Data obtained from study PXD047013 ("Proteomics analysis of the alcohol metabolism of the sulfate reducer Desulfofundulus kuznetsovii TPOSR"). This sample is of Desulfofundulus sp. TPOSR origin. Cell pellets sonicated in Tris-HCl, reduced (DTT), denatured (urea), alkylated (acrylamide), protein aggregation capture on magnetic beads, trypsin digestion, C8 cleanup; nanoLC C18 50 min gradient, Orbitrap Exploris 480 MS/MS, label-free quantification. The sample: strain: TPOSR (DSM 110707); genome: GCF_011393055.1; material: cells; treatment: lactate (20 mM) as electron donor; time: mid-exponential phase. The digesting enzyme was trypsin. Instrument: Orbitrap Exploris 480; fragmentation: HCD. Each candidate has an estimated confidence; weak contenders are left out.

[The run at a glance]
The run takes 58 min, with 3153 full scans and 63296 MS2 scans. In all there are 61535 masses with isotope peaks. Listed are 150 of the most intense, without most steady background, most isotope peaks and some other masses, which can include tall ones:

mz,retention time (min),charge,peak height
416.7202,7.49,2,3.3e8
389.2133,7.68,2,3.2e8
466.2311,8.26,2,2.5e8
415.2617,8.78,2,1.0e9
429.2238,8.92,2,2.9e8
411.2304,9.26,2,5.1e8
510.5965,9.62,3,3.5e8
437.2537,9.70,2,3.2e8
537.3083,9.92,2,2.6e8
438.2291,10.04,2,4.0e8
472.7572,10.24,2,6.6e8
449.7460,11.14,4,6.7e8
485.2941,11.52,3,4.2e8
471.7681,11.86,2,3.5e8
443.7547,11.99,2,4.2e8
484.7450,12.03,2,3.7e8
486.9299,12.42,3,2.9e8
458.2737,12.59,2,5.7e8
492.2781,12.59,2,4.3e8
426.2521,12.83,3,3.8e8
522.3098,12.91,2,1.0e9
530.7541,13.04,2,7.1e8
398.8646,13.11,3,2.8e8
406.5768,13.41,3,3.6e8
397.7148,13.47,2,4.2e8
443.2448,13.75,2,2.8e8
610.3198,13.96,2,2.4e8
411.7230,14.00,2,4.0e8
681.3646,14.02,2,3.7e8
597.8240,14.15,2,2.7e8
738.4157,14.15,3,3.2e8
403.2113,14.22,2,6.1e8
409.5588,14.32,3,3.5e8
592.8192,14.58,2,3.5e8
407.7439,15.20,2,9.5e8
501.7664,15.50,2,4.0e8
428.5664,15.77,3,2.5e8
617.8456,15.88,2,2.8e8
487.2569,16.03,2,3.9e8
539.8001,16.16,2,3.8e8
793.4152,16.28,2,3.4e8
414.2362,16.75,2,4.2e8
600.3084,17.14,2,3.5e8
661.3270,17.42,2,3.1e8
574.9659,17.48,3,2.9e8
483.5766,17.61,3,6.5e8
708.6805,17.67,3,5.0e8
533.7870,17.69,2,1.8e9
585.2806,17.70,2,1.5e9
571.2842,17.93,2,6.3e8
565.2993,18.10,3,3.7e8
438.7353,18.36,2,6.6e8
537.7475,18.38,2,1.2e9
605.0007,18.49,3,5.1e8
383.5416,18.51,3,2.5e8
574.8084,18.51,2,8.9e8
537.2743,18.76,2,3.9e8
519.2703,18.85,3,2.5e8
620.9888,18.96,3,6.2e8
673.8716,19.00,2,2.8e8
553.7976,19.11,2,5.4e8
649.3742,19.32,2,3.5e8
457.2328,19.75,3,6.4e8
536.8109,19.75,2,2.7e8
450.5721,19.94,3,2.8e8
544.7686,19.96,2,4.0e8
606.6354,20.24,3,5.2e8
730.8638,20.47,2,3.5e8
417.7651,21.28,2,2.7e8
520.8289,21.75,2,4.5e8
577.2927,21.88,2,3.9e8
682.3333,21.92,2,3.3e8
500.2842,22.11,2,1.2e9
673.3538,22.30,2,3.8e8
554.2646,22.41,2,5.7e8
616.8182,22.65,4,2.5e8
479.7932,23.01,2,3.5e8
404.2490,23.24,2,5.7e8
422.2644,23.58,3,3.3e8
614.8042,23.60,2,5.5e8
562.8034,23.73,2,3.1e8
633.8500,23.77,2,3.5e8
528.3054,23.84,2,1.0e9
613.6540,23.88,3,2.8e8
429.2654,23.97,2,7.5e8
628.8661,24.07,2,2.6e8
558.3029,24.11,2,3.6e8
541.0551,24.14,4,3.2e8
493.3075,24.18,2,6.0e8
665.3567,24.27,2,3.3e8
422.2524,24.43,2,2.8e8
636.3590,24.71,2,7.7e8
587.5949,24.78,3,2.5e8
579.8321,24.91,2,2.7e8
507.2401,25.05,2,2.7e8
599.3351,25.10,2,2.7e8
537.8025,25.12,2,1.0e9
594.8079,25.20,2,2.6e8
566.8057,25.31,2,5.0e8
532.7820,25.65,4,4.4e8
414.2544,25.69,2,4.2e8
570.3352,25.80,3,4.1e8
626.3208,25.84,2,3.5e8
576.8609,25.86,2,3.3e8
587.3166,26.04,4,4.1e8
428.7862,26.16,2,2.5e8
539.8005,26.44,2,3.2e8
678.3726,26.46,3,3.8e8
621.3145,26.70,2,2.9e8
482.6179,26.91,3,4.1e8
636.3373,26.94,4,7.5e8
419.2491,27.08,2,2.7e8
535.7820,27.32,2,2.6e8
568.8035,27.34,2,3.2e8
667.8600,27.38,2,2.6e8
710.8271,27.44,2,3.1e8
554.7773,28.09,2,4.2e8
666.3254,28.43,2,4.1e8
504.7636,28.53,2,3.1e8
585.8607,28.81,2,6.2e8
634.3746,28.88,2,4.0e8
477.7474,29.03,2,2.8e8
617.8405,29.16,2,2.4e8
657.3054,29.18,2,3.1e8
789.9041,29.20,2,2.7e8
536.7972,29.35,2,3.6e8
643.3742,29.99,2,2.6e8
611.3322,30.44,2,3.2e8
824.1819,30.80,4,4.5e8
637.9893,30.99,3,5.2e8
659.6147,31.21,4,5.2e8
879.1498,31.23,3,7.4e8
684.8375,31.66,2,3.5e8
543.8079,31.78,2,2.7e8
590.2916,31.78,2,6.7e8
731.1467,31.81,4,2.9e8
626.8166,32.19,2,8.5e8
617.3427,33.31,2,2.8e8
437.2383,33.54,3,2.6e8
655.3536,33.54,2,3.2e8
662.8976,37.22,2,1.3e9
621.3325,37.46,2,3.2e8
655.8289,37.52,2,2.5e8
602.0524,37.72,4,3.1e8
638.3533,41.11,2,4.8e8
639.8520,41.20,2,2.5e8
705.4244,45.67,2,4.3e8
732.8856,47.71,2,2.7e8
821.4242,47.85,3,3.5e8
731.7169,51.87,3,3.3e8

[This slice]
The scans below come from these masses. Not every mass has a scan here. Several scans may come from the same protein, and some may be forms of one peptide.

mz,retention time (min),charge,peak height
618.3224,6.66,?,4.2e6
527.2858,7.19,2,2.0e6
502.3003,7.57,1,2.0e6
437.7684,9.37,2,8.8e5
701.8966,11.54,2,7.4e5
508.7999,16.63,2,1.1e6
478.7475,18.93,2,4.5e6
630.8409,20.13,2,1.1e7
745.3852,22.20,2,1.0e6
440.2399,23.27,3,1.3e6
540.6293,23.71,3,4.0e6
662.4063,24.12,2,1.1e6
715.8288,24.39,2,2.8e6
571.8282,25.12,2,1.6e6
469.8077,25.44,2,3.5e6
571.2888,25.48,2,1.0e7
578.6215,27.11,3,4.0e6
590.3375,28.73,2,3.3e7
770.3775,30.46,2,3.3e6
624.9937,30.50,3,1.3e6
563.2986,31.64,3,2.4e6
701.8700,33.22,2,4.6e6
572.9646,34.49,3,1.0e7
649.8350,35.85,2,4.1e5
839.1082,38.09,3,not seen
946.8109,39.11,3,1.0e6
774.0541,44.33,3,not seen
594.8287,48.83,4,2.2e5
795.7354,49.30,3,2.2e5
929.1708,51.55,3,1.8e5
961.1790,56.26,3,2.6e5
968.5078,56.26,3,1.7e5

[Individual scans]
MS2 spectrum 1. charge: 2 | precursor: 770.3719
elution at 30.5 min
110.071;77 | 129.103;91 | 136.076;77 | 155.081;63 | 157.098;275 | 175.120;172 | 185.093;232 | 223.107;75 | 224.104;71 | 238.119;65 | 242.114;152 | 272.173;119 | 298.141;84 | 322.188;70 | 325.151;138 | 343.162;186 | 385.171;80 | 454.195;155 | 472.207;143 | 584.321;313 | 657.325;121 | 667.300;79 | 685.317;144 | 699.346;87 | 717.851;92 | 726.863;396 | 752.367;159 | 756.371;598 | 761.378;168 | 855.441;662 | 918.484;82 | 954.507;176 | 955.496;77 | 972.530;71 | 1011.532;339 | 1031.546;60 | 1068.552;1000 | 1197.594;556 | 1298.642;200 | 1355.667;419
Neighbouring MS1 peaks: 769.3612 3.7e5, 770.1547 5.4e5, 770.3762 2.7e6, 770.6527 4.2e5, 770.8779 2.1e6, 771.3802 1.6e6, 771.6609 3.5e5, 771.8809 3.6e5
Best candidate: SPGTEGGVVGDYVFR
Reliability: 90%
Marked peaks: y1 +R 175.120; y2 +F 322.188; y4 +YV 584.321; y5 +D 699.346; y6 +G 756.371; y7 +V 855.441; y8 +V 954.507; y9 +G 1011.532; y10 +G 1068.552; y11 +E 1197.594; y12 +T 1298.642; y13 +G 1355.667; y14^2+ +P 726.863; b2 +SP 185.093; b3 +G 242.114; b4 +T 343.162; b5 +E 472.207; b8 +GGV 685.317; y14-18^2+ 717.851; b3-18 224.104; b4-18 325.151; b5-18 454.195; a2 157.098; a8 657.325; precursor-18^2+ 761.378; internal PG 155.081; internal PGTE 385.171; imm. Y 136.076

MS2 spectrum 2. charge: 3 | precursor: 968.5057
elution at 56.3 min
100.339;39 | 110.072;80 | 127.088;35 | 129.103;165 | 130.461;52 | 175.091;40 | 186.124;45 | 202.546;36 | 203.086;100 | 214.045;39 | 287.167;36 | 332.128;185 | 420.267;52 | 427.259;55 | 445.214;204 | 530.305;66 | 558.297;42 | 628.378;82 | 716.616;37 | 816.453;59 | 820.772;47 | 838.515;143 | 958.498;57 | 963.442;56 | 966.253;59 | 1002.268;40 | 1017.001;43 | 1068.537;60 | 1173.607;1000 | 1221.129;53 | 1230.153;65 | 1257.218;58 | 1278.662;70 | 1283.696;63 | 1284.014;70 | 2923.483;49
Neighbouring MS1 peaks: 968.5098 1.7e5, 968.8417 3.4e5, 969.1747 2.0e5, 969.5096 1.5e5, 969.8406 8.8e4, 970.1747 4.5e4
Best candidate: AMELLPLGPVMIIDTAGLDDTGELGALR + a sodium ion in place of a proton (+21.982 Da) (site open)
Reliability: 40%
Marked peaks: y8 816.453; y21^2+ 1068.537; y23^2+ +PL 1173.607; y24^2+ +L 1230.153; b2 +AM 203.086; b3 +E 332.128; b4 +L 445.214; b5 +L 558.297; a2 175.091; a5 530.305

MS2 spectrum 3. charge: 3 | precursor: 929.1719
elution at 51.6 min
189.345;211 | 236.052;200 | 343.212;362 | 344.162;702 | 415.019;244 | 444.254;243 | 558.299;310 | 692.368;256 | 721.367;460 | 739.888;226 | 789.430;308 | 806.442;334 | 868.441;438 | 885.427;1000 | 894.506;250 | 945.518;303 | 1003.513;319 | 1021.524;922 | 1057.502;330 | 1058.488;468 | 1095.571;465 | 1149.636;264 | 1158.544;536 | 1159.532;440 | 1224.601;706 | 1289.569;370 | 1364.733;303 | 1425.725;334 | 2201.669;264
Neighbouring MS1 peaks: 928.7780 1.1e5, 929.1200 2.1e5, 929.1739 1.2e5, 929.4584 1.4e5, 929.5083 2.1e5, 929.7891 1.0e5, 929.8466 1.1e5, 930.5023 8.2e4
Best candidate: VINSGPAALAPGTIVTVENLFYNTPAR
Reliability: 90%
Marked peaks: y3 +PAR 343.212; y4 +T 444.254; y5 +N 558.299; y6 +Y 721.367; y7 +F 868.441; y9 +NL 1095.571; y10 +E 1224.601; b10 894.506; b13 +PGT 1149.636; b8-18 692.368; b9-17 806.442

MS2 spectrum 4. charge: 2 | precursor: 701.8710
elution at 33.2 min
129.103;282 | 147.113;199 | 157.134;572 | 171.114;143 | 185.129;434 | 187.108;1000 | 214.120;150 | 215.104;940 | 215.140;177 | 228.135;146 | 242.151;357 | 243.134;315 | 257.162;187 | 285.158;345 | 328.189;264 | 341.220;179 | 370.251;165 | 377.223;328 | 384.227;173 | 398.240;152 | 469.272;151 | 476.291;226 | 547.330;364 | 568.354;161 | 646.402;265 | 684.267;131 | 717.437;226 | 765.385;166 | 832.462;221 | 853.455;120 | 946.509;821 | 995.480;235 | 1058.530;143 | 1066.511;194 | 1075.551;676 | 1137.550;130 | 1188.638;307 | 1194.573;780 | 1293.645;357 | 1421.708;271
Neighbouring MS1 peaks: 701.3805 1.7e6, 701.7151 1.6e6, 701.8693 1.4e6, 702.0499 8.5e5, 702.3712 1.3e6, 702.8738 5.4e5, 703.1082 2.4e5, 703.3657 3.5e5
Best candidate: DVLENDAVAVMVK
Reliability: 99%
Marked peaks: y1 +K 147.113; y3 +MV 377.223; y4 +V 476.291; y5 +A 547.330; y6 +V 646.402; y7 +A 717.437; y8 +D 832.462; y9 +N 946.509; y10 +E 1075.551; y11 +L 1188.638; b2 +DV 215.104; b3 +L 328.189; y1-18 129.103; y10-17 1058.530; a2 187.108; internal AV 171.114; internal LE-28 215.140; internal LE 243.134; internal AVAV 341.220
Probable second peptide in the scan: LAGGVAVIQVGAATETEMKEK (3+, m/z 701.38): b2 185.129; b3 242.151; b5 398.240; y6 765.385; y8 995.480; y9 1066.511; y10 1137.550; y11 1194.573; y12 1293.645; y13 1421.708

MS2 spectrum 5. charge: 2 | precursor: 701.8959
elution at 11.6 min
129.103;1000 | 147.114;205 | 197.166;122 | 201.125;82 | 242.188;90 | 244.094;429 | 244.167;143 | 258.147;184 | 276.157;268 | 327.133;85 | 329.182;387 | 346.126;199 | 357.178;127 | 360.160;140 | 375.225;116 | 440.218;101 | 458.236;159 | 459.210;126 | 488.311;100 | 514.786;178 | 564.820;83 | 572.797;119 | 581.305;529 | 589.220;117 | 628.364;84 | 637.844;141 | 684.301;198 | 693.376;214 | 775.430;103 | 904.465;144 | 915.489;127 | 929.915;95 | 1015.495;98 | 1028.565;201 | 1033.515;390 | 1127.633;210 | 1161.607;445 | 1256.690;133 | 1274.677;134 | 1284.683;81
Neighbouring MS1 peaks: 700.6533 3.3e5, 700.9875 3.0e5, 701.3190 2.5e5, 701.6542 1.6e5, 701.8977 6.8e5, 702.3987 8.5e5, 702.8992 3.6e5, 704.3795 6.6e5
Best candidate: KIKEESAELVEK
Reliability: 99%
Marked peaks: y1 +K 147.114; y2 +E 276.157; y3 +V 375.225; y4 +L 488.311; y7 +SAE 775.430; y8 +E 904.465; y9 +E 1033.515; y10 +K 1161.607; y10^2+ 581.305; y11 +I 1274.677; y11^2+ 637.844; b2 +KI 242.188; b5 +KEE 628.364; b8 +SAE 915.489; b8^2+ 458.236; b9 +L 1028.565; b9^2+ 514.786; b10 +V 1127.633; b11 +E 1256.690; y1-18 129.103; y2-18 258.147; y9-18 1015.495; y10-17^2+ 572.797; precursor-17^2+ 693.376; internal EES 346.126

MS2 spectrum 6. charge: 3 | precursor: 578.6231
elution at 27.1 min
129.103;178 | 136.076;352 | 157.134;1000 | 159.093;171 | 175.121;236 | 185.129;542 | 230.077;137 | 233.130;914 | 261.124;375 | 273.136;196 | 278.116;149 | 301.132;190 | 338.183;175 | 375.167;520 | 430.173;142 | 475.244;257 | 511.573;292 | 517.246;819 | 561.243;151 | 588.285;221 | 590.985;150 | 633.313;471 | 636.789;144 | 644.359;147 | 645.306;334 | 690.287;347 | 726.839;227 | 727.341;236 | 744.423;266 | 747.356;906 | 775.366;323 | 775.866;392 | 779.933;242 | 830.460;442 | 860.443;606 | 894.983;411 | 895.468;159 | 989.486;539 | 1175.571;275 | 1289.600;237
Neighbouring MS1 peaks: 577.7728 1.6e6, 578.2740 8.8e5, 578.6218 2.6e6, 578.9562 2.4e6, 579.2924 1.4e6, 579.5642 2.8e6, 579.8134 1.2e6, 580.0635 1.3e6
Best candidate: IAPYNWEINGTHYR
Reliability: 99%
Marked peaks: y1 +R 175.121; y2 +Y 338.183; y3 +H 475.244; y5 +GT 633.313; y6 +N 747.356; y7 +I 860.443; y8 +E 989.486; y9 +W 1175.571; y9^2+ 588.285; y10 +N 1289.600; y10^2+ 645.306; y11^2+ +Y 726.839; y12^2+ +P 775.366; y12^3+ 517.246; b2 +IA 185.129; y10-17^2+ 636.789; a2 157.134; internal PY-28 233.130; internal PY 261.124; internal NW-28 273.136; internal YN 278.116; internal NW 301.132; internal PYN 375.167; internal NWE 430.173; internal PYNWE 690.287; imm. Y 136.076; imm. W 159.093; y11^2+ isotope 727.341; y12^2+ isotope 775.866

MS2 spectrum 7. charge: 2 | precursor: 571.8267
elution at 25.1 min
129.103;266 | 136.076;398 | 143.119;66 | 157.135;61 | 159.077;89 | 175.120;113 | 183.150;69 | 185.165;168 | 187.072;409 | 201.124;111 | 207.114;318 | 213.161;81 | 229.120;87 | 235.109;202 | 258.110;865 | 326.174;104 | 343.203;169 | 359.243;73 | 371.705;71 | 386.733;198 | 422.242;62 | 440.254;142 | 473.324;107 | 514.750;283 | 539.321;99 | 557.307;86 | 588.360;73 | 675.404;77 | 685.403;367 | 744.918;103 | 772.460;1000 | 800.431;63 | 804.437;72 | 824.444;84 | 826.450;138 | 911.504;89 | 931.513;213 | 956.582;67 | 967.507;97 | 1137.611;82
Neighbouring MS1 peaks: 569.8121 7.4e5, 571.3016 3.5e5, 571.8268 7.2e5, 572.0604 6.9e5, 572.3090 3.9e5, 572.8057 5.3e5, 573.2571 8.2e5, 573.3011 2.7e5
Best candidate: GEALPSIAAVSK
Reliability: 90%
Marked peaks: y7 675.404; y8 +P 772.460; y8^2+ 386.733; y10 +AL 956.582; b2 +GE 187.072; b3 +A 258.110; y1-18 129.103; a2 159.077; internal PSIAA 440.254; internal PSIAAV 539.321

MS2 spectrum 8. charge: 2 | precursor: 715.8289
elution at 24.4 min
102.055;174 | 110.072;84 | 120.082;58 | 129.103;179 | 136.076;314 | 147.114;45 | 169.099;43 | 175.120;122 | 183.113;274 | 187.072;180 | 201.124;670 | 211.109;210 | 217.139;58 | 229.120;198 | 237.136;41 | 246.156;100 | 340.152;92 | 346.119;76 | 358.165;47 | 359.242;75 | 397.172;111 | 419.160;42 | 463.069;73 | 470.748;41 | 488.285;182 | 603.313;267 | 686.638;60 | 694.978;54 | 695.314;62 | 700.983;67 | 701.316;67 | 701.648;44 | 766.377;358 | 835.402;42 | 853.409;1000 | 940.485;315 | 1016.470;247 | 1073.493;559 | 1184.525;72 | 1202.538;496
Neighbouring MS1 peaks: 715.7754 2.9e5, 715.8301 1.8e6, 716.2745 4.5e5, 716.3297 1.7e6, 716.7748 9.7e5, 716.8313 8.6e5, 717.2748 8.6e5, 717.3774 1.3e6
Best candidate: EVEGYSYDEIAR
Reliability: 99%
Marked peaks: y1 +R 175.120; y2 +A 246.156; y3 +I 359.242; y4 +E 488.285; y5 +D 603.313; y6 +Y 766.377; y7 +S 853.409; y8 +Y 1016.470; y9 +G 1073.493; y10 +E 1202.538; b2 +EV 229.120; b3 +E 358.165; y7-18 835.402; y10-18 1184.525; b2-18 211.109; b3-18 340.152; b4-18 397.172; a1 102.055; a2 201.124; internal EG 187.072; imm. Y 136.076

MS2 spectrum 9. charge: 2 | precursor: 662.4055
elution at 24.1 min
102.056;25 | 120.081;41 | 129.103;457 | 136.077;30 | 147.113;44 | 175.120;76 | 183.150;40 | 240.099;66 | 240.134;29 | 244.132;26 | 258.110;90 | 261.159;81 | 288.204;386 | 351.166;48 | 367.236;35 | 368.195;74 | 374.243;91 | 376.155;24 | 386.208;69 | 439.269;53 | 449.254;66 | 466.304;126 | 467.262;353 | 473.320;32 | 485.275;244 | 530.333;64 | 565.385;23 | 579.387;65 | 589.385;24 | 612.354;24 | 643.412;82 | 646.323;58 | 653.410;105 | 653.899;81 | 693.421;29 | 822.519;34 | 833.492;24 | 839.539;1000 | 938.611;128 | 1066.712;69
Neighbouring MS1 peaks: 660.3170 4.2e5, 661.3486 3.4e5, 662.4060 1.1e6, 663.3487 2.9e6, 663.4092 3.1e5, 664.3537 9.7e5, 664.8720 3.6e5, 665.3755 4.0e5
Best candidate: EQKVPVLGVINK
Reliability: 99%
Marked peaks: y1 +K 147.113; y2 +N 261.159; y3 +I 374.243; y5 +GV 530.333; y6 +L 643.412; y8 +PV 839.539; y9 +V 938.611; y10 +K 1066.712; b2 +EQ 258.110; b3 +K 386.208; b4 +V 485.275; y1-18 129.103; y2-17 244.132; y8-17 822.519; b2-18 240.099; b3-18 368.195; b4-18 467.262; b8-18 833.492; a1 102.056; precursor-18^2+ 653.410; precursor-17^2+ 653.899; internal PVLG 367.236; internal PVLGV 466.304; internal PVLGVI 579.387

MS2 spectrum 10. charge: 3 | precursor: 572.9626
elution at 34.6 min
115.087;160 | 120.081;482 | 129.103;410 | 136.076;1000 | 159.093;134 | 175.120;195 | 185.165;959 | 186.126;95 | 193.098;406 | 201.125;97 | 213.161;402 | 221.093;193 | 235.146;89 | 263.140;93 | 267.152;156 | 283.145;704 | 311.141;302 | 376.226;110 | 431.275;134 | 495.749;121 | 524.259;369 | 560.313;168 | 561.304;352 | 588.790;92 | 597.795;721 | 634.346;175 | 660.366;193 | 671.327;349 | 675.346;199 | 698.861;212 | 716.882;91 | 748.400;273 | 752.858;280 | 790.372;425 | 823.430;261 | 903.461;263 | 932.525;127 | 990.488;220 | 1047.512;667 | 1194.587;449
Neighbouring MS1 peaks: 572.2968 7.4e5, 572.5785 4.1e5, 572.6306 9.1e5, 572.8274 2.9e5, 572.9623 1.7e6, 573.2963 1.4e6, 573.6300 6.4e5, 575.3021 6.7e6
Best candidate: LVYFFGSLDDEAGKR
Reliability: 99%
Marked peaks: y1 +R 175.120; y4 +AGK 431.275; y5 +E 560.313; y6 +D 675.346; y7 +D 790.372; y8 +L 903.461; y9 +S 990.488; y9^2+ 495.749; y10 +G 1047.512; y10^2+ 524.259; y11 +F 1194.587; y11^2+ 597.795; y12^2+ +F 671.327; y13^2+ +Y 752.858; b2 +LV 213.161; b3 +Y 376.226; y11-18^2+ 588.790; a2 185.165; internal GK 186.126; internal SL 201.125; internal VY-28 235.146; internal VY 263.140; internal YF-28 283.145; internal YF 311.141; imm. F 120.081; imm. Y 136.076

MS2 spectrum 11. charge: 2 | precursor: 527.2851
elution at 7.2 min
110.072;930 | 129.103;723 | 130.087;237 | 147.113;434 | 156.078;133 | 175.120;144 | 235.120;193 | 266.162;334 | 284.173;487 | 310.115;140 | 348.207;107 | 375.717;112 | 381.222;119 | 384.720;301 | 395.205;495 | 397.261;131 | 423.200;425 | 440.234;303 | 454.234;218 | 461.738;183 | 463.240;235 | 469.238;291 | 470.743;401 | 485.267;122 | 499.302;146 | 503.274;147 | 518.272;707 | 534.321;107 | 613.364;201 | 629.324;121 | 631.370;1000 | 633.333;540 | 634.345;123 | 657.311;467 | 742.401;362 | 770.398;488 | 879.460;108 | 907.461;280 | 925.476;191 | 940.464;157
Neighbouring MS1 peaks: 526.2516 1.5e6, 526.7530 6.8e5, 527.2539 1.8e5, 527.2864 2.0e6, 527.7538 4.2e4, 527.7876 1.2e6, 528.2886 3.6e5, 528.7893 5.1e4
Best candidate: IGDHPHIHK
Reliability: 99%
Marked peaks: y1 +K 147.113; y2 +H 284.173; y3 +I 397.261; y4 +H 534.321; y5 +P 631.370; y6^2+ +H 384.720; y8 +GD 940.464; y8^2+ 470.743; b4 423.200; b6 +PH 657.311; b7 +I 770.398; b8 +H 907.461; b8^2+ 454.234; y1-18 129.103; y1-17 130.087; y2-18 266.162; y8-18^2+ 461.738; a4 395.205; a7 742.401; a8 879.460; precursor-18^2+ 518.272; internal HP 235.120; internal GDH 310.115; internal PHI 348.207; internal HPHI 485.267; imm. H 110.072

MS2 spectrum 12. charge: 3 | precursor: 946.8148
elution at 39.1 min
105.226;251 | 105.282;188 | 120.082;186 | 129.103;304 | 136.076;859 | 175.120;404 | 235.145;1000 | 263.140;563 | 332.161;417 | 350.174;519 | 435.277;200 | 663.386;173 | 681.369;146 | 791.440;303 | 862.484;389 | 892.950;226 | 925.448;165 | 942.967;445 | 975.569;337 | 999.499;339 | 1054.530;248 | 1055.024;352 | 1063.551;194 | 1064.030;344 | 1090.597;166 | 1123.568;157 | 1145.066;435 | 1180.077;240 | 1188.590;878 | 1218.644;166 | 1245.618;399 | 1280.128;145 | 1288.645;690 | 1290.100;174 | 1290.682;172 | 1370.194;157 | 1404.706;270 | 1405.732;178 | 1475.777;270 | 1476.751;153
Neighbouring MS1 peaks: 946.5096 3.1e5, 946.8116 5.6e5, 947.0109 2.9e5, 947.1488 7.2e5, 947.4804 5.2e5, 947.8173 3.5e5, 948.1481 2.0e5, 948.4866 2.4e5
Best candidate: VYSLSYQLTGNHADAQDLAQEVFIR
Reliability: 99%
Marked peaks: y1 +R 175.120; y3 +FI 435.277; y5 +EV 663.386; y6 +Q 791.440; y7 +A 862.484; y8 +L 975.569; y9 +D 1090.597; y10 +Q 1218.644; y12 +DA 1404.706; y13 +A 1475.777; y17^2+ 942.967; y18^2+ +L 999.499; y19^2+ +Q 1063.551; y20^2+ +Y 1145.066; y21^2+ +S 1188.590; y23^2+ +SL 1288.645; y24^2+ +Y 1370.194; b2 +VY 263.140; b3 +S 350.174; y19-18^2+ 1054.530; y19-17^2+ 1055.024; y21-17^2+ 1180.077; y23-17^2+ 1280.128; b3-18 332.161; a2 235.145; imm. F 120.082; imm. Y 136.076

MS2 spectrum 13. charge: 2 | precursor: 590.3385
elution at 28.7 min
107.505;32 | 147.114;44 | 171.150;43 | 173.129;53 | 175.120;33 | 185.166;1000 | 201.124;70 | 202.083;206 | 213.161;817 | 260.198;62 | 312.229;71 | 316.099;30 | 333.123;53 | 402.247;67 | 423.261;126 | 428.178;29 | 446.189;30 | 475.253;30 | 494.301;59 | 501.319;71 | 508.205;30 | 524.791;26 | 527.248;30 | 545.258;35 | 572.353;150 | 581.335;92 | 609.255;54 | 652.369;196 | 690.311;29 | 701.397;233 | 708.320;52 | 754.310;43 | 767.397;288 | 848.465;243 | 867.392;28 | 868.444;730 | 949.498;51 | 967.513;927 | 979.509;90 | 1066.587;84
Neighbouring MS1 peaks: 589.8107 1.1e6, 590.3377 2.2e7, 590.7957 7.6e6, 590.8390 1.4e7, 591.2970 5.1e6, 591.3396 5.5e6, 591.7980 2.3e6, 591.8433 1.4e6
Best candidate: LVVTDASAYLK
Reliability: 99%
Marked peaks: y1 +K 147.114; y2 +L 260.198; y3 +Y 423.261; y4 +A 494.301; y5 +S 581.335; y6 +A 652.369; y7 +D 767.397; y8 +T 868.444; y9 +V 967.513; y10 +V 1066.587; b2 +LV 213.161; b3 +V 312.229; y9-18 949.498; y9-18^2+ 475.253; y10-18^2+ 524.791; a2 185.166; internal VT-28 173.129; internal VT 201.124

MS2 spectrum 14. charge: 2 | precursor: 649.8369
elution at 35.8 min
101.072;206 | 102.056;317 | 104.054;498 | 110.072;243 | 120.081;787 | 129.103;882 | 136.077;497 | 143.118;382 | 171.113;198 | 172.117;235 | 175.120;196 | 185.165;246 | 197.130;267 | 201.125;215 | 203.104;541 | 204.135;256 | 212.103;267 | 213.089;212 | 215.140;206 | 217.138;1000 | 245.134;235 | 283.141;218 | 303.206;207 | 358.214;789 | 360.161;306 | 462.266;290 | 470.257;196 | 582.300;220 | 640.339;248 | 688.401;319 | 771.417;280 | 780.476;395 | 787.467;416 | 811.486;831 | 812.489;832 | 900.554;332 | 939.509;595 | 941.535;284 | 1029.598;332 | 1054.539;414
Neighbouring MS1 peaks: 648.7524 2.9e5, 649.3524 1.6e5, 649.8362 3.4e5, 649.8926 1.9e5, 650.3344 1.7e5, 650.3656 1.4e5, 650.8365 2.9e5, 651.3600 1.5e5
Best candidate: MLDPANWLPNK
Reliability: 90%
Marked peaks: y3 +PNK 358.214; y6 +NWL 771.417; y8 +PA 939.509; y8^2+ 470.257; y9 +D 1054.539; b2 +ML 245.134; b3 +D 360.161; y1-18 129.103; y5-17 640.339; a2 217.138; internal PAN 283.141; imm. M 104.054

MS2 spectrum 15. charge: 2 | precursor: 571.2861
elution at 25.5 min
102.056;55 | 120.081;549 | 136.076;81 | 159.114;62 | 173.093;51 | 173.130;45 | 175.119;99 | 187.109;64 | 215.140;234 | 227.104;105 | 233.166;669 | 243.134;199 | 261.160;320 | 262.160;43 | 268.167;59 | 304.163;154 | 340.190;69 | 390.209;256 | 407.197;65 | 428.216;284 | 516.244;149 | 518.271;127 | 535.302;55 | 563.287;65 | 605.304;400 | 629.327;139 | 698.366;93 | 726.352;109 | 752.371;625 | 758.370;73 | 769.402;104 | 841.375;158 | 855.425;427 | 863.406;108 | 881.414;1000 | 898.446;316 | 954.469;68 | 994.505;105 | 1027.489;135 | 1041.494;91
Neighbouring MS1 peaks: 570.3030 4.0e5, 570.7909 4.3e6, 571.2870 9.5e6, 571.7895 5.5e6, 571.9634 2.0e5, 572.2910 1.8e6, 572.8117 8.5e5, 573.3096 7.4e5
Best candidate: FLEFSQGASR
Reliability: 99%
Marked peaks: y1 +R 175.119; y5 518.271; y6 +S 605.304; y8 +EF 881.414; y9 +L 994.505; b2 +FL 261.160; b3 +E 390.209; b6 +FSQ 752.371; b8-17 863.406; a2 233.166; imm. E 102.056; imm. F 120.081
Probable second peptide in the scan: IEEAYNFVR (2+, m/z 570.79): b2 243.134; y4 535.302; y5 698.366; y6 769.402; y7 898.446; y8 1027.489

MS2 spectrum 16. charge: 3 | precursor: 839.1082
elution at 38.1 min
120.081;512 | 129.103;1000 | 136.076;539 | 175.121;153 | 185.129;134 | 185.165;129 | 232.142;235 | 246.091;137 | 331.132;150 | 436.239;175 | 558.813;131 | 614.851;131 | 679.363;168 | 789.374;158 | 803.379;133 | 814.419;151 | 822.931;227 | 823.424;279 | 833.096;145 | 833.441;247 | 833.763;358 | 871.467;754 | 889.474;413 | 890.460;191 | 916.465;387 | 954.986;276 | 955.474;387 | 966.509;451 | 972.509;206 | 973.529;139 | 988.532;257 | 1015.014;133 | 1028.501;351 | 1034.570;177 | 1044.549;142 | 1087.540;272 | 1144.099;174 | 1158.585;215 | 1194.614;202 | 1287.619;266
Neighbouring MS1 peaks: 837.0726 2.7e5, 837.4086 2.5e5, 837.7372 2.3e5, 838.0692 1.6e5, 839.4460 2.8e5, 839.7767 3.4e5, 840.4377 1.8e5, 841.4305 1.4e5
Best candidate: KTDESELLKALEADTPQSVLDGR
Reliability: 90%
Marked peaks: y1 +R 175.121; y2 +G 232.142; y8 871.467; y8^2+ 436.239; y9 +T 972.509; y10 +D 1087.540; y11 +A 1158.585; y12 +E 1287.619; b7 803.379; b8 +L 916.465; b9 +K 1044.549; b11^2+ +AL 614.851; b12^2+ +E 679.363; b15^2+ +ADT 822.931; y9-17 955.474; b15-17^2+ 814.419; precursor-18^3+ 833.096; precursor-17^3+ 833.441; internal AL 185.129

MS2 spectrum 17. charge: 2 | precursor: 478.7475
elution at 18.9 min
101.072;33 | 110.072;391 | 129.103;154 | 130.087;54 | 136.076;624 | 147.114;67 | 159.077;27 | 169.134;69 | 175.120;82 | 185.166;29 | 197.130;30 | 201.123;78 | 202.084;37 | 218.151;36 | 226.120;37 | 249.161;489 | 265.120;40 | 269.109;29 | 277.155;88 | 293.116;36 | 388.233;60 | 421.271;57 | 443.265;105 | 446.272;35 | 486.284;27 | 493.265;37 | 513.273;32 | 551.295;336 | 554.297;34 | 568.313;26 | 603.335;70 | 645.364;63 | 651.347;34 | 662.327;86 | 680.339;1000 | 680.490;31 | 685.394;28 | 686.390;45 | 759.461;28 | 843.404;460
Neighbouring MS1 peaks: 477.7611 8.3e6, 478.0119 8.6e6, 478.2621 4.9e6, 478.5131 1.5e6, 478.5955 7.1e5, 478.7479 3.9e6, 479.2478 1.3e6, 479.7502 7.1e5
Best candidate: LYEYNVR
Reliability: 99%
Marked peaks: y1 +R 175.120; y3 +NV 388.233; y4 +Y 551.295; y5 +E 680.339; y6 +Y 843.404; b2 +LY 277.155; y5-18 662.327; a2 249.161; internal YE-28 265.120; internal YE 293.116; imm. Y 136.076

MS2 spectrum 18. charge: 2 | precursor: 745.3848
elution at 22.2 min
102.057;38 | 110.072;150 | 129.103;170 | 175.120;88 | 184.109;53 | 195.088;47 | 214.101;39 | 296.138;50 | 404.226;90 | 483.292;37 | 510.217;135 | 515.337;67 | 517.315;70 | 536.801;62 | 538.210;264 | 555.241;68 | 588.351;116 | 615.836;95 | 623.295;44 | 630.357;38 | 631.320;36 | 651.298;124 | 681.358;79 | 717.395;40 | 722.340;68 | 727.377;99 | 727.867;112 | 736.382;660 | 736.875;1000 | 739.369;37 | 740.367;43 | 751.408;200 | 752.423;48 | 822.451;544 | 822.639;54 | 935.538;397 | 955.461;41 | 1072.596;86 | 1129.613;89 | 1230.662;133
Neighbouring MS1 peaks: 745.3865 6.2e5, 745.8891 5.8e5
Best candidate: QMTGHLAYAITAGR
Reliability: 99%
Marked peaks: y1 +R 175.120; y4 +TAG 404.226; y5 +I 517.315; y6 +A 588.351; y7 +Y 751.408; y8 +A 822.451; y9 +L 935.538; y10 +H 1072.596; y10^2+ 536.801; y11 +G 1129.613; y12 +T 1230.662; y12^2+ 615.836; y13^2+ +M 681.358; b5 555.241; b7 +LA 739.369; b5-17 538.210; b6-17 651.298; b7-17 722.340; b9-18 955.461; precursor-18^2+ 736.382; precursor-17^2+ 736.875; internal GH 195.088; internal TGH 296.138; imm. H 110.072

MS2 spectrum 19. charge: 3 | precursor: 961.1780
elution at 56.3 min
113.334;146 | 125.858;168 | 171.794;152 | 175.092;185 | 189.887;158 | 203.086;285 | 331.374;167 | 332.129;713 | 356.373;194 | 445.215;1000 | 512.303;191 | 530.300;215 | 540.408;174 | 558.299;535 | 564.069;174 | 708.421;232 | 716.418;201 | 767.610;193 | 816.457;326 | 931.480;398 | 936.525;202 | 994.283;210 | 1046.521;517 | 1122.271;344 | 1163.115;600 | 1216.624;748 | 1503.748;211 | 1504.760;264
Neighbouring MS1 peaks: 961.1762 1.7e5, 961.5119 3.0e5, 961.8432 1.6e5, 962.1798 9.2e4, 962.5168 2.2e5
Best candidate: AMELLPLGPVMIIDTAGLDDTGELGALR
Reliability: 90%
Marked peaks: y8 816.457; y9 +D 931.480; y10 +D 1046.521; y12 +GL 1216.624; y15 +DTA 1503.748; b2 +AM 203.086; b3 +E 332.129; b4 +L 445.215; b5 +L 558.299; a2 175.092; a5 530.300; y15 isotope 1504.760

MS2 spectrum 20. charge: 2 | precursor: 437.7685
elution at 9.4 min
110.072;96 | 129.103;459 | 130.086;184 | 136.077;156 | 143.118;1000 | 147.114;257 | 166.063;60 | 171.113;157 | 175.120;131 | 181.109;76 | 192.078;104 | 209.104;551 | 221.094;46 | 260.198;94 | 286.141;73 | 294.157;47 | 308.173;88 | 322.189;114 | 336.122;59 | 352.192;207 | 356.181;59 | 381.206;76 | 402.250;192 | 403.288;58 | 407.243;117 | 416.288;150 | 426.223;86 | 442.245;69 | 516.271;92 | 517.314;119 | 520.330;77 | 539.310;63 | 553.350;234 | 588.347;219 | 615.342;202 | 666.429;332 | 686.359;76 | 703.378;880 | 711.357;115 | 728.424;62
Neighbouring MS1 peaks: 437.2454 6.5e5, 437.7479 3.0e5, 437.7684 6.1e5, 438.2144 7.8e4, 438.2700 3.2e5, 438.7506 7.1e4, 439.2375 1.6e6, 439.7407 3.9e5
Best candidate: AHIHGVLK
Reliability: 99%
Marked peaks: y1 +K 147.114; y2 +L 260.198; y4 +GV 416.288; y5 +H 553.350; y6 +I 666.429; y7^2+ +H 402.250; b2 +AH 209.104; b3 +I 322.189; b5 +HG 516.271; b6 +V 615.342; b6^2+ 308.173; b7 +L 728.424; y1-18 129.103; y1-17 130.086; a2 181.109; internal HGV 294.157; internal IHGV 407.243; imm. H 110.072

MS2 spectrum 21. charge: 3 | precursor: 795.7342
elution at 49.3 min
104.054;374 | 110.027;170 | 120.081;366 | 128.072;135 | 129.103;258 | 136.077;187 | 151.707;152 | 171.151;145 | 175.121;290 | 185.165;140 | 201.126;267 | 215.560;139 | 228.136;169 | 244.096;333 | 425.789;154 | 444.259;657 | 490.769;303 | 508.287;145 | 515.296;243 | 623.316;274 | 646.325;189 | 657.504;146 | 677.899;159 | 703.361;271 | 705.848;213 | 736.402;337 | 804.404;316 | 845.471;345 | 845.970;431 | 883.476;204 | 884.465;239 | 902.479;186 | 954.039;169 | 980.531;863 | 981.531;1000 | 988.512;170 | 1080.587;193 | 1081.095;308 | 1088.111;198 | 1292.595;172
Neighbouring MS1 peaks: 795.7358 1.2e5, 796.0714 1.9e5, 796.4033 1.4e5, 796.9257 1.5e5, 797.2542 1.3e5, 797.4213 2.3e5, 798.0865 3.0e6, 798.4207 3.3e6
Best candidate: FKQGDVEMELDLPFLDYVAR
Reliability: 90%
Marked peaks: y1 +R 175.121; y4 +YVA 508.287; y5 +D 623.316; y6 +L 736.402; y7 +F 883.476; y8 +P 980.531; y8^2+ 490.769; b7 804.404; b11 1292.595; imm. M 104.054; imm. F 120.081; imm. Y 136.077; y8 isotope 981.531

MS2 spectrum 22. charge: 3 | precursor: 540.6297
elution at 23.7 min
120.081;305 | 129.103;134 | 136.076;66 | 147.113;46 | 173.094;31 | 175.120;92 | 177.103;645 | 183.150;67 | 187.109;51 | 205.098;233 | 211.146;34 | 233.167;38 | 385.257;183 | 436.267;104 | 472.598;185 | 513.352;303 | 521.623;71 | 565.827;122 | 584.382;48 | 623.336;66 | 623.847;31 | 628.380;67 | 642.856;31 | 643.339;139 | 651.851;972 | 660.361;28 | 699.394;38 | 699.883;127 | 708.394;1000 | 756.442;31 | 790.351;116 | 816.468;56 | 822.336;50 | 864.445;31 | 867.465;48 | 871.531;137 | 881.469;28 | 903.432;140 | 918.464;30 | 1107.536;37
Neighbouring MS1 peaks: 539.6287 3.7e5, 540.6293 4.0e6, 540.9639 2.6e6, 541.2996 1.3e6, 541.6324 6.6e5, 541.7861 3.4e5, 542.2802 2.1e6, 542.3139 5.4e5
Best candidate: unknown

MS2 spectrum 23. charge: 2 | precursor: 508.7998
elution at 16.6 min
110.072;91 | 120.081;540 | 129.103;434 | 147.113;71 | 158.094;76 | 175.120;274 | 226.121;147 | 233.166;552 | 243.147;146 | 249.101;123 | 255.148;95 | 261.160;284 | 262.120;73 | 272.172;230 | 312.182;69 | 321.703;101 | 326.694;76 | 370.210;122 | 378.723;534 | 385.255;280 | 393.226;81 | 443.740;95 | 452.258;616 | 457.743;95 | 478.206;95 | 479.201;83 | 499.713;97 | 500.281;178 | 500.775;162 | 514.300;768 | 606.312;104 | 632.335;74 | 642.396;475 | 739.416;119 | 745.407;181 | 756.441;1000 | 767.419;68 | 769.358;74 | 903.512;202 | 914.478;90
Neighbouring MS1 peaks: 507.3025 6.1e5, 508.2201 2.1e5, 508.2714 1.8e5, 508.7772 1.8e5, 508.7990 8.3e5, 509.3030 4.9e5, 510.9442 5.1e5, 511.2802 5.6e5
Best candidate: LFNKEIPR
Reliability: 99%
Marked peaks: y1 +R 175.120; y2 +P 272.172; y3 +I 385.255; y4 +E 514.300; y5 +K 642.396; y5^2+ 321.703; y6 +N 756.441; y6^2+ 378.723; y7 +F 903.512; y7^2+ 452.258; b2 +LF 261.160; b5 +NKE 632.335; y1-17 158.094; y2-17 255.148; y6-17 739.416; y6-17^2+ 370.210; y7-17^2+ 443.740; b2-18 243.147; a2 233.166; precursor-17^2+ 500.281; internal FN 262.120; imm. F 120.081

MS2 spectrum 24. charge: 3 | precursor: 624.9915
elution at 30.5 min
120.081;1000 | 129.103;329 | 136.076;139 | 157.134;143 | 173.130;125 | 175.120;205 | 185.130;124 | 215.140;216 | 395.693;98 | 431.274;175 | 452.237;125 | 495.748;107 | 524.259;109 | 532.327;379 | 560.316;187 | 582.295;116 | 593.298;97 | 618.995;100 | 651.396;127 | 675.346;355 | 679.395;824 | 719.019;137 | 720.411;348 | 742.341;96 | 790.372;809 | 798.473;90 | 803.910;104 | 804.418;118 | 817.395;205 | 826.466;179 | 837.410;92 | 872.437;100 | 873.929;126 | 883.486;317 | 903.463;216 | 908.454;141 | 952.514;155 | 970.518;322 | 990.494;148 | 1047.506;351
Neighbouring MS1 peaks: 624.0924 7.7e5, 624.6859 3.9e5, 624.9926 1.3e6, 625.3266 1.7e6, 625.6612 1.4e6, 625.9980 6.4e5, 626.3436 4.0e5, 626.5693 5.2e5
Against scan 10, the neutral mass is about 156.09 Da heavier. Shared peaks include that scan's y5, y6, y7, y8, y9, y9^2+, y10 and y10^2+. Moved by the same mass: that scan's b3 to 532.327 (b4 here).
Best candidate: RLVYFFGSLDDEAGKR
Reliability: 90%
Marked peaks: y1 +R 175.120; y4 +AGK 431.274; y5 +E 560.316; y6 +D 675.346; y7 +D 790.372; y7^2+ 395.693; y8 +L 903.463; y8^2+ 452.237; y9 +S 990.494; y9^2+ 495.748; y10 +G 1047.506; y10^2+ 524.259; b4 532.327; b5 +F 679.395; b6 +F 826.466; b7 +G 883.486; b8 +S 970.518; b8-18 952.514; a5 651.396; a6 798.473; precursor-18^3+ 618.995; imm. F 120.081; imm. Y 136.076

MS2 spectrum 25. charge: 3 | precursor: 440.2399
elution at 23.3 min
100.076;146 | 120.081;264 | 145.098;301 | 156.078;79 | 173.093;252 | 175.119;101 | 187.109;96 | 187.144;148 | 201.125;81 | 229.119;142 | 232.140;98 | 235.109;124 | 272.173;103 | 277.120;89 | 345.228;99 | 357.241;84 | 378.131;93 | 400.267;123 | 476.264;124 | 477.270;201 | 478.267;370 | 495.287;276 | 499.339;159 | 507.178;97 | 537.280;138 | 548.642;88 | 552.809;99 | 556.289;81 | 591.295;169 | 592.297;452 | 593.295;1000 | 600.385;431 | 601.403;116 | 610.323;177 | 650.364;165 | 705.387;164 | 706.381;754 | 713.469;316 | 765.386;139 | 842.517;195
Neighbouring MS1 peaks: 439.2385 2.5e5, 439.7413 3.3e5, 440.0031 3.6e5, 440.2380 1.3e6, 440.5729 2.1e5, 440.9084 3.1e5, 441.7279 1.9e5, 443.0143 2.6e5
Best candidate: VDDFELTVKPR
Reliability: 99%
Marked peaks: y1 +R 175.119; y2 +P 272.173; y3 +K 400.267; y4 +V 499.339; y5 +T 600.385; y6 +L 713.469; y6^2+ 357.241; y7 +E 842.517; y8^2+ +F 495.287; y9^2+ +D 552.809; y10^2+ +D 610.323; a2 187.109; internal DDF 378.131; internal DDFE 507.178; imm. F 120.081

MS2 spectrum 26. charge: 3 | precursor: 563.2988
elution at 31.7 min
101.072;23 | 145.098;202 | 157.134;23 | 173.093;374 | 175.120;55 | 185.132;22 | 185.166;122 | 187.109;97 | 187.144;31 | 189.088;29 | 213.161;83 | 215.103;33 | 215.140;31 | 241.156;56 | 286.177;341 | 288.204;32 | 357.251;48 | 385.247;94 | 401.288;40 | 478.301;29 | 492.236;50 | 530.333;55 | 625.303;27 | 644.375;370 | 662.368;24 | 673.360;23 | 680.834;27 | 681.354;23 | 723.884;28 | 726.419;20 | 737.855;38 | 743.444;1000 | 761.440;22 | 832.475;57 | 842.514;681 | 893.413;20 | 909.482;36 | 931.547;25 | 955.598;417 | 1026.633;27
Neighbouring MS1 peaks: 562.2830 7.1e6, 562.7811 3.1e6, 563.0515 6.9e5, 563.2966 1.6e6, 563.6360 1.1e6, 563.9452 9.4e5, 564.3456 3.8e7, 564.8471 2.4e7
Relative to scan 4, this peptide measures about 285.15 Da heavier. The peaks in common include that scan's b2. Moved by the same mass: that scan's y3 to 662.368 (y5 here), y4 to 761.440 (y6 here), y5 to 832.475 (y7 here), y6 to 931.547 (y8 here).
Best candidate: DVLENDAVAVMVKER
Reliability: 90%
Marked peaks: y1 +R 175.120; y5 662.368; y6 +V 761.440; y7 +A 832.475; y8 +V 931.547; b2 +DV 215.103; a2 187.109

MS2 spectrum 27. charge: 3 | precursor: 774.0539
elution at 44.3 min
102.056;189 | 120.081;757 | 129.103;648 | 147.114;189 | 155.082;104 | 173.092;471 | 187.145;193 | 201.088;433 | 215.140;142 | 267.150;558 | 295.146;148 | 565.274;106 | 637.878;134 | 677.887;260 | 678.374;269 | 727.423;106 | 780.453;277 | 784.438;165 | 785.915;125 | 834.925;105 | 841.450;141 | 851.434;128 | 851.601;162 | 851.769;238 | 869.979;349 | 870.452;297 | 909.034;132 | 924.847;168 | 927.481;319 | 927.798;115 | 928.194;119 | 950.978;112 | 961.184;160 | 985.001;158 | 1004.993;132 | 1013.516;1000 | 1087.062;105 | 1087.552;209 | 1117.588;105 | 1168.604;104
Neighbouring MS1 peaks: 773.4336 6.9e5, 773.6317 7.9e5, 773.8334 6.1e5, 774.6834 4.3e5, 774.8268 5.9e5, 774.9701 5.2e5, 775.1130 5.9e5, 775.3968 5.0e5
Best candidate: FFGDDGNNVAAEAMQLLPVRR
Reliability: 90%
Marked peaks: y12^2+ 677.887; y13^2+ +V 727.423; y14^2+ +N 784.438; y15^2+ +N 841.450; y16^2+ +G 869.979; y17^2+ +D 927.481; y18^2+ +D 985.001; y19^2+ +G 1013.516; y20^2+ +F 1087.062; b2 +FF 295.146; y19-17^2+ 1004.993; a2 267.150; internal AE-28 173.092; internal AE 201.088; imm. E 102.056; imm. F 120.081

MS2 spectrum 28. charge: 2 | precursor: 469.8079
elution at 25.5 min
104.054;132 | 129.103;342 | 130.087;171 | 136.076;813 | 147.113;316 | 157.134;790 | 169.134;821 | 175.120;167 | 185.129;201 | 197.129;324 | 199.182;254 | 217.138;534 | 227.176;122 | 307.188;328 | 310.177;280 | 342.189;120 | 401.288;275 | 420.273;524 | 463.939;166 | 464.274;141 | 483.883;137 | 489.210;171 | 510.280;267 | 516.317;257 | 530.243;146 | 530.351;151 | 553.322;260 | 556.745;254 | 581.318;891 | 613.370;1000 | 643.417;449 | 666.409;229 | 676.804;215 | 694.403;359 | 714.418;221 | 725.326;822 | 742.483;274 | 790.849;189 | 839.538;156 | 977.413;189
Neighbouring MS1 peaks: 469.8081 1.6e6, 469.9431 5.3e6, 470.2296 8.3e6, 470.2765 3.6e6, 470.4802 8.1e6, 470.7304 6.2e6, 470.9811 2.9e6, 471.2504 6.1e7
Relative to scan 9, the neutral mass is about 385.20 Da lighter. The peaks in common include that scan's y1, y6 and y8.
Best candidate: VPVLGVINK
Reliability: 99%
Marked peaks: y1 +K 147.113; y6 643.417; y7 +V 742.483; y8 +P 839.538; y8^2+ 420.273; b2 +VP 197.129; y1-18 129.103; y1-17 130.087; a2 169.134
Probable second peptide in the scan: RQGPAALTPDLLR (3+, m/z 469.94): y1 175.120; b3 342.189; y3 401.288; b5 510.280; y4 516.317; b6 581.318; y5 613.370; b7 694.403; y6 714.418

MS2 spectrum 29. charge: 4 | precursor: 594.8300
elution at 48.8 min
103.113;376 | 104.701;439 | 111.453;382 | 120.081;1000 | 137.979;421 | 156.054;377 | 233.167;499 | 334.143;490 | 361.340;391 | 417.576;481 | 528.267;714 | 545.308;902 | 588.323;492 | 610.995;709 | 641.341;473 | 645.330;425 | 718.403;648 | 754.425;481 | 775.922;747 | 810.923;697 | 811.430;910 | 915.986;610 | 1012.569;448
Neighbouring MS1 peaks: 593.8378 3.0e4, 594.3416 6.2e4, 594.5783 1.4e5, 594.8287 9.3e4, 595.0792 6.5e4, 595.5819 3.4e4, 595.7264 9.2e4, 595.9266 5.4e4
Best candidate: IFVANPLADFIYEKLISEHR at M+1
Reliability: 50%
Marked peaks: y5 641.341; y6 +L 754.425; y13^2+ 810.923; y15^2+ +PL 915.986; y15^3+ 610.995; b5 545.308; b14^2+ 811.430; a2 233.167; imm. F 120.081

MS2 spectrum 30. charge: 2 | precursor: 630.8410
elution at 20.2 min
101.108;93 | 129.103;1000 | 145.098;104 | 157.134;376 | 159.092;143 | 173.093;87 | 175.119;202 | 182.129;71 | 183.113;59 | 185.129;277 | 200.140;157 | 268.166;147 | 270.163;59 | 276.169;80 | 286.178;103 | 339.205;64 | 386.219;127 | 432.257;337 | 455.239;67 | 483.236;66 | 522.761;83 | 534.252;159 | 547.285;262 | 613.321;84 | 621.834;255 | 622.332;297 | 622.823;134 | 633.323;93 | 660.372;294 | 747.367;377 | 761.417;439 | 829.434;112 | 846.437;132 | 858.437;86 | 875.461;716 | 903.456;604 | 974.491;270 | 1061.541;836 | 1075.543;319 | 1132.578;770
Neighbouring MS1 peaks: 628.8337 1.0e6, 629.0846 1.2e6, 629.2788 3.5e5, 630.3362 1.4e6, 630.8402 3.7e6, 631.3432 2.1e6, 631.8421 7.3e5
Best candidate: KAWNTLDAVSR
Reliability: 99%
Marked peaks: y1 +R 175.119; y4 +AVS 432.257; y5 +D 547.285; y6 +L 660.372; y7 +T 761.417; y8 +N 875.461; y9 +W 1061.541; y10 +A 1132.578; b2 +KA 200.140; b3 +W 386.219; y8-17 858.437; y9-17^2+ 522.761; b2-18 182.129; b2-17 183.113; b4-17 483.236; a1 101.108; precursor-18^2+ 621.834; precursor-17^2+ 622.332; imm. W 159.092

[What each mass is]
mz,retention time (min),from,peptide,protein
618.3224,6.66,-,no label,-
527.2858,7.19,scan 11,IGDHPHIHK,Serine/threonine protein kinase (A0A1M6E0S9)
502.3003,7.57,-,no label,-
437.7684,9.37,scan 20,AHIHGVLK,Iron-only hydrogenase maturation protein HydF (A0A1M6ENH9)
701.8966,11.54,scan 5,KIKEESAELVEK,Serine/threonine protein kinase (A0A1M6E0S9)
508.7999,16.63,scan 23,LFNKEIPR,Serine/threonine protein kinase (A0A1M6E0S9)
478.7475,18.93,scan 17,LYEYNVR,Serine/threonine protein kinase (A0A1M6E0S9)
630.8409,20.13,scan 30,KAWNTLDAVSR,Serine/threonine protein kinase (A0A1M6E0S9)
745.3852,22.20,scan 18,QMTGHLAYAITAGR,Serine/threonine protein kinase (A0A1M6E0S9)
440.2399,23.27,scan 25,VDDFELTVKPR,Serine/threonine protein kinase (A0A1M6E0S9)
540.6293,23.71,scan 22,no label,-
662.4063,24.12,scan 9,EQKVPVLGVINK,Iron-only hydrogenase maturation protein HydF (A0A1M6ENH9)
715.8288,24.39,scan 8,EVEGYSYDEIAR,RNA polymerase sigma factor (A0A1M6HQI1)
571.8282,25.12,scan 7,GEALPSIAAVSK,mutL
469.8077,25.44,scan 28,VPVLGVINK,Iron-only hydrogenase maturation protein HydF (A0A1M6ENH9)
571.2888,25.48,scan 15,FLEFSQGASR,Serine/threonine protein kinase (A0A1M6E0S9)
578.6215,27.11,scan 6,IAPYNWEINGTHYR,Serine/threonine protein kinase (A0A1M6E0S9)
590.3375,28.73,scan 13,LVVTDASAYLK,Iron-only hydrogenase maturation protein HydF (A0A1M6ENH9)
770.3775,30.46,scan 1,SPGTEGGVVGDYVFR,mutL
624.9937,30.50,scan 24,RLVYFFGSLDDEAGKR,Serine/threonine protein kinase (A0A1M6E0S9)
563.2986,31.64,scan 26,DVLENDAVAVMVKER,Iron-only hydrogenase maturation protein HydF (A0A1M6ENH9)
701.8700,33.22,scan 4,DVLENDAVAVMVK,Iron-only hydrogenase maturation protein HydF (A0A1M6ENH9)
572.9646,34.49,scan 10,LVYFFGSLDDEAGKR,Serine/threonine protein kinase (A0A1M6E0S9)
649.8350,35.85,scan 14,MLDPANWLPNK,Serine/threonine protein kinase (A0A1M6E0S9)
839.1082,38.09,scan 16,KTDESELLKALEADTPQSVLDGR,Serine/threonine protein kinase (A0A1M6E0S9)
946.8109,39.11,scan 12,VYSLSYQLTGNHADAQDLAQEVFIR,RNA polymerase sigma factor (A0A1M6HQI1)
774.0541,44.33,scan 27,FFGDDGNNVAAEAMQLLPVRR,Serine/threonine protein kinase (A0A1M6E0S9)
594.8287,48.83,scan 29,IFVANPLADFIYEKLISEHR at M+1 (uncertain),"Serine/threonine protein kinase (A0A1M6E0S9), if the peptide is right"
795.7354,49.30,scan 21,FKQGDVEMELDLPFLDYVAR,Serine/threonine protein kinase (A0A1M6E0S9)
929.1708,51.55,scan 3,VINSGPAALAPGTIVTVENLFYNTPAR,mutL
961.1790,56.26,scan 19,AMELLPLGPVMIIDTAGLDDTGELGALR,Iron-only hydrogenase maturation protein HydF (A0A1M6ENH9)
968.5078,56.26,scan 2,AMELLPLGPVMIIDTAGLDDTGELGALR + a sodium ion in place of a proton (+21.982 Da) (site open) (only a guess),"Iron-only hydrogenase maturation protein HydF (A0A1M6ENH9), if the peptide is right"

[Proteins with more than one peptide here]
- Scans 1, 3 and 7: 3 peptides of DNA mismatch repair protein MutL (mutL, A0A1M6BMI6, Desulfofundulus thermosubterraneus). These scans cover residues 97-108, 131-157 and 163-177 of its 591 residues.
- Scans 4, 9, 13, 19, 20, 26 and 28: 7 peptides of Iron-only hydrogenase maturation protein HydF (SAMN02745219_01261, A0A1M6ENH9, Desulfofundulus thermosubterraneus). These scans cover residues 53-80, 117-128, 215-229, 244-254 and 386-393 of its 426 residues. Scan 2 may belong here too.
- Scans 5, 6, 10, 11, 14, 15, 16, 17, 18, 21, 23, 24, 25, 27 and 30: 15 peptides of Serine/threonine protein kinase (SAMN02745219_01084, A0A1M6E0S9, Desulfofundulus thermosubterraneus). These scans cover residues 231-244, 407-426, 679-686, 902-913, 1094-1116, 1138-1148, 1183-1189, 1194-1207, 1233-1253, 1309-1324, 1338-1347, 1405-1415 and 1430-1449 of its 1517 residues. Scan 29 may belong here too.
- Scans 8 and 12: 2 peptides of RNA polymerase sigma factor (SAMN02745219_02080, A0A1M6HQI1, Desulfofundulus thermosubterraneus). These scans cover residues 30-54 and 149-160 of its 215 residues.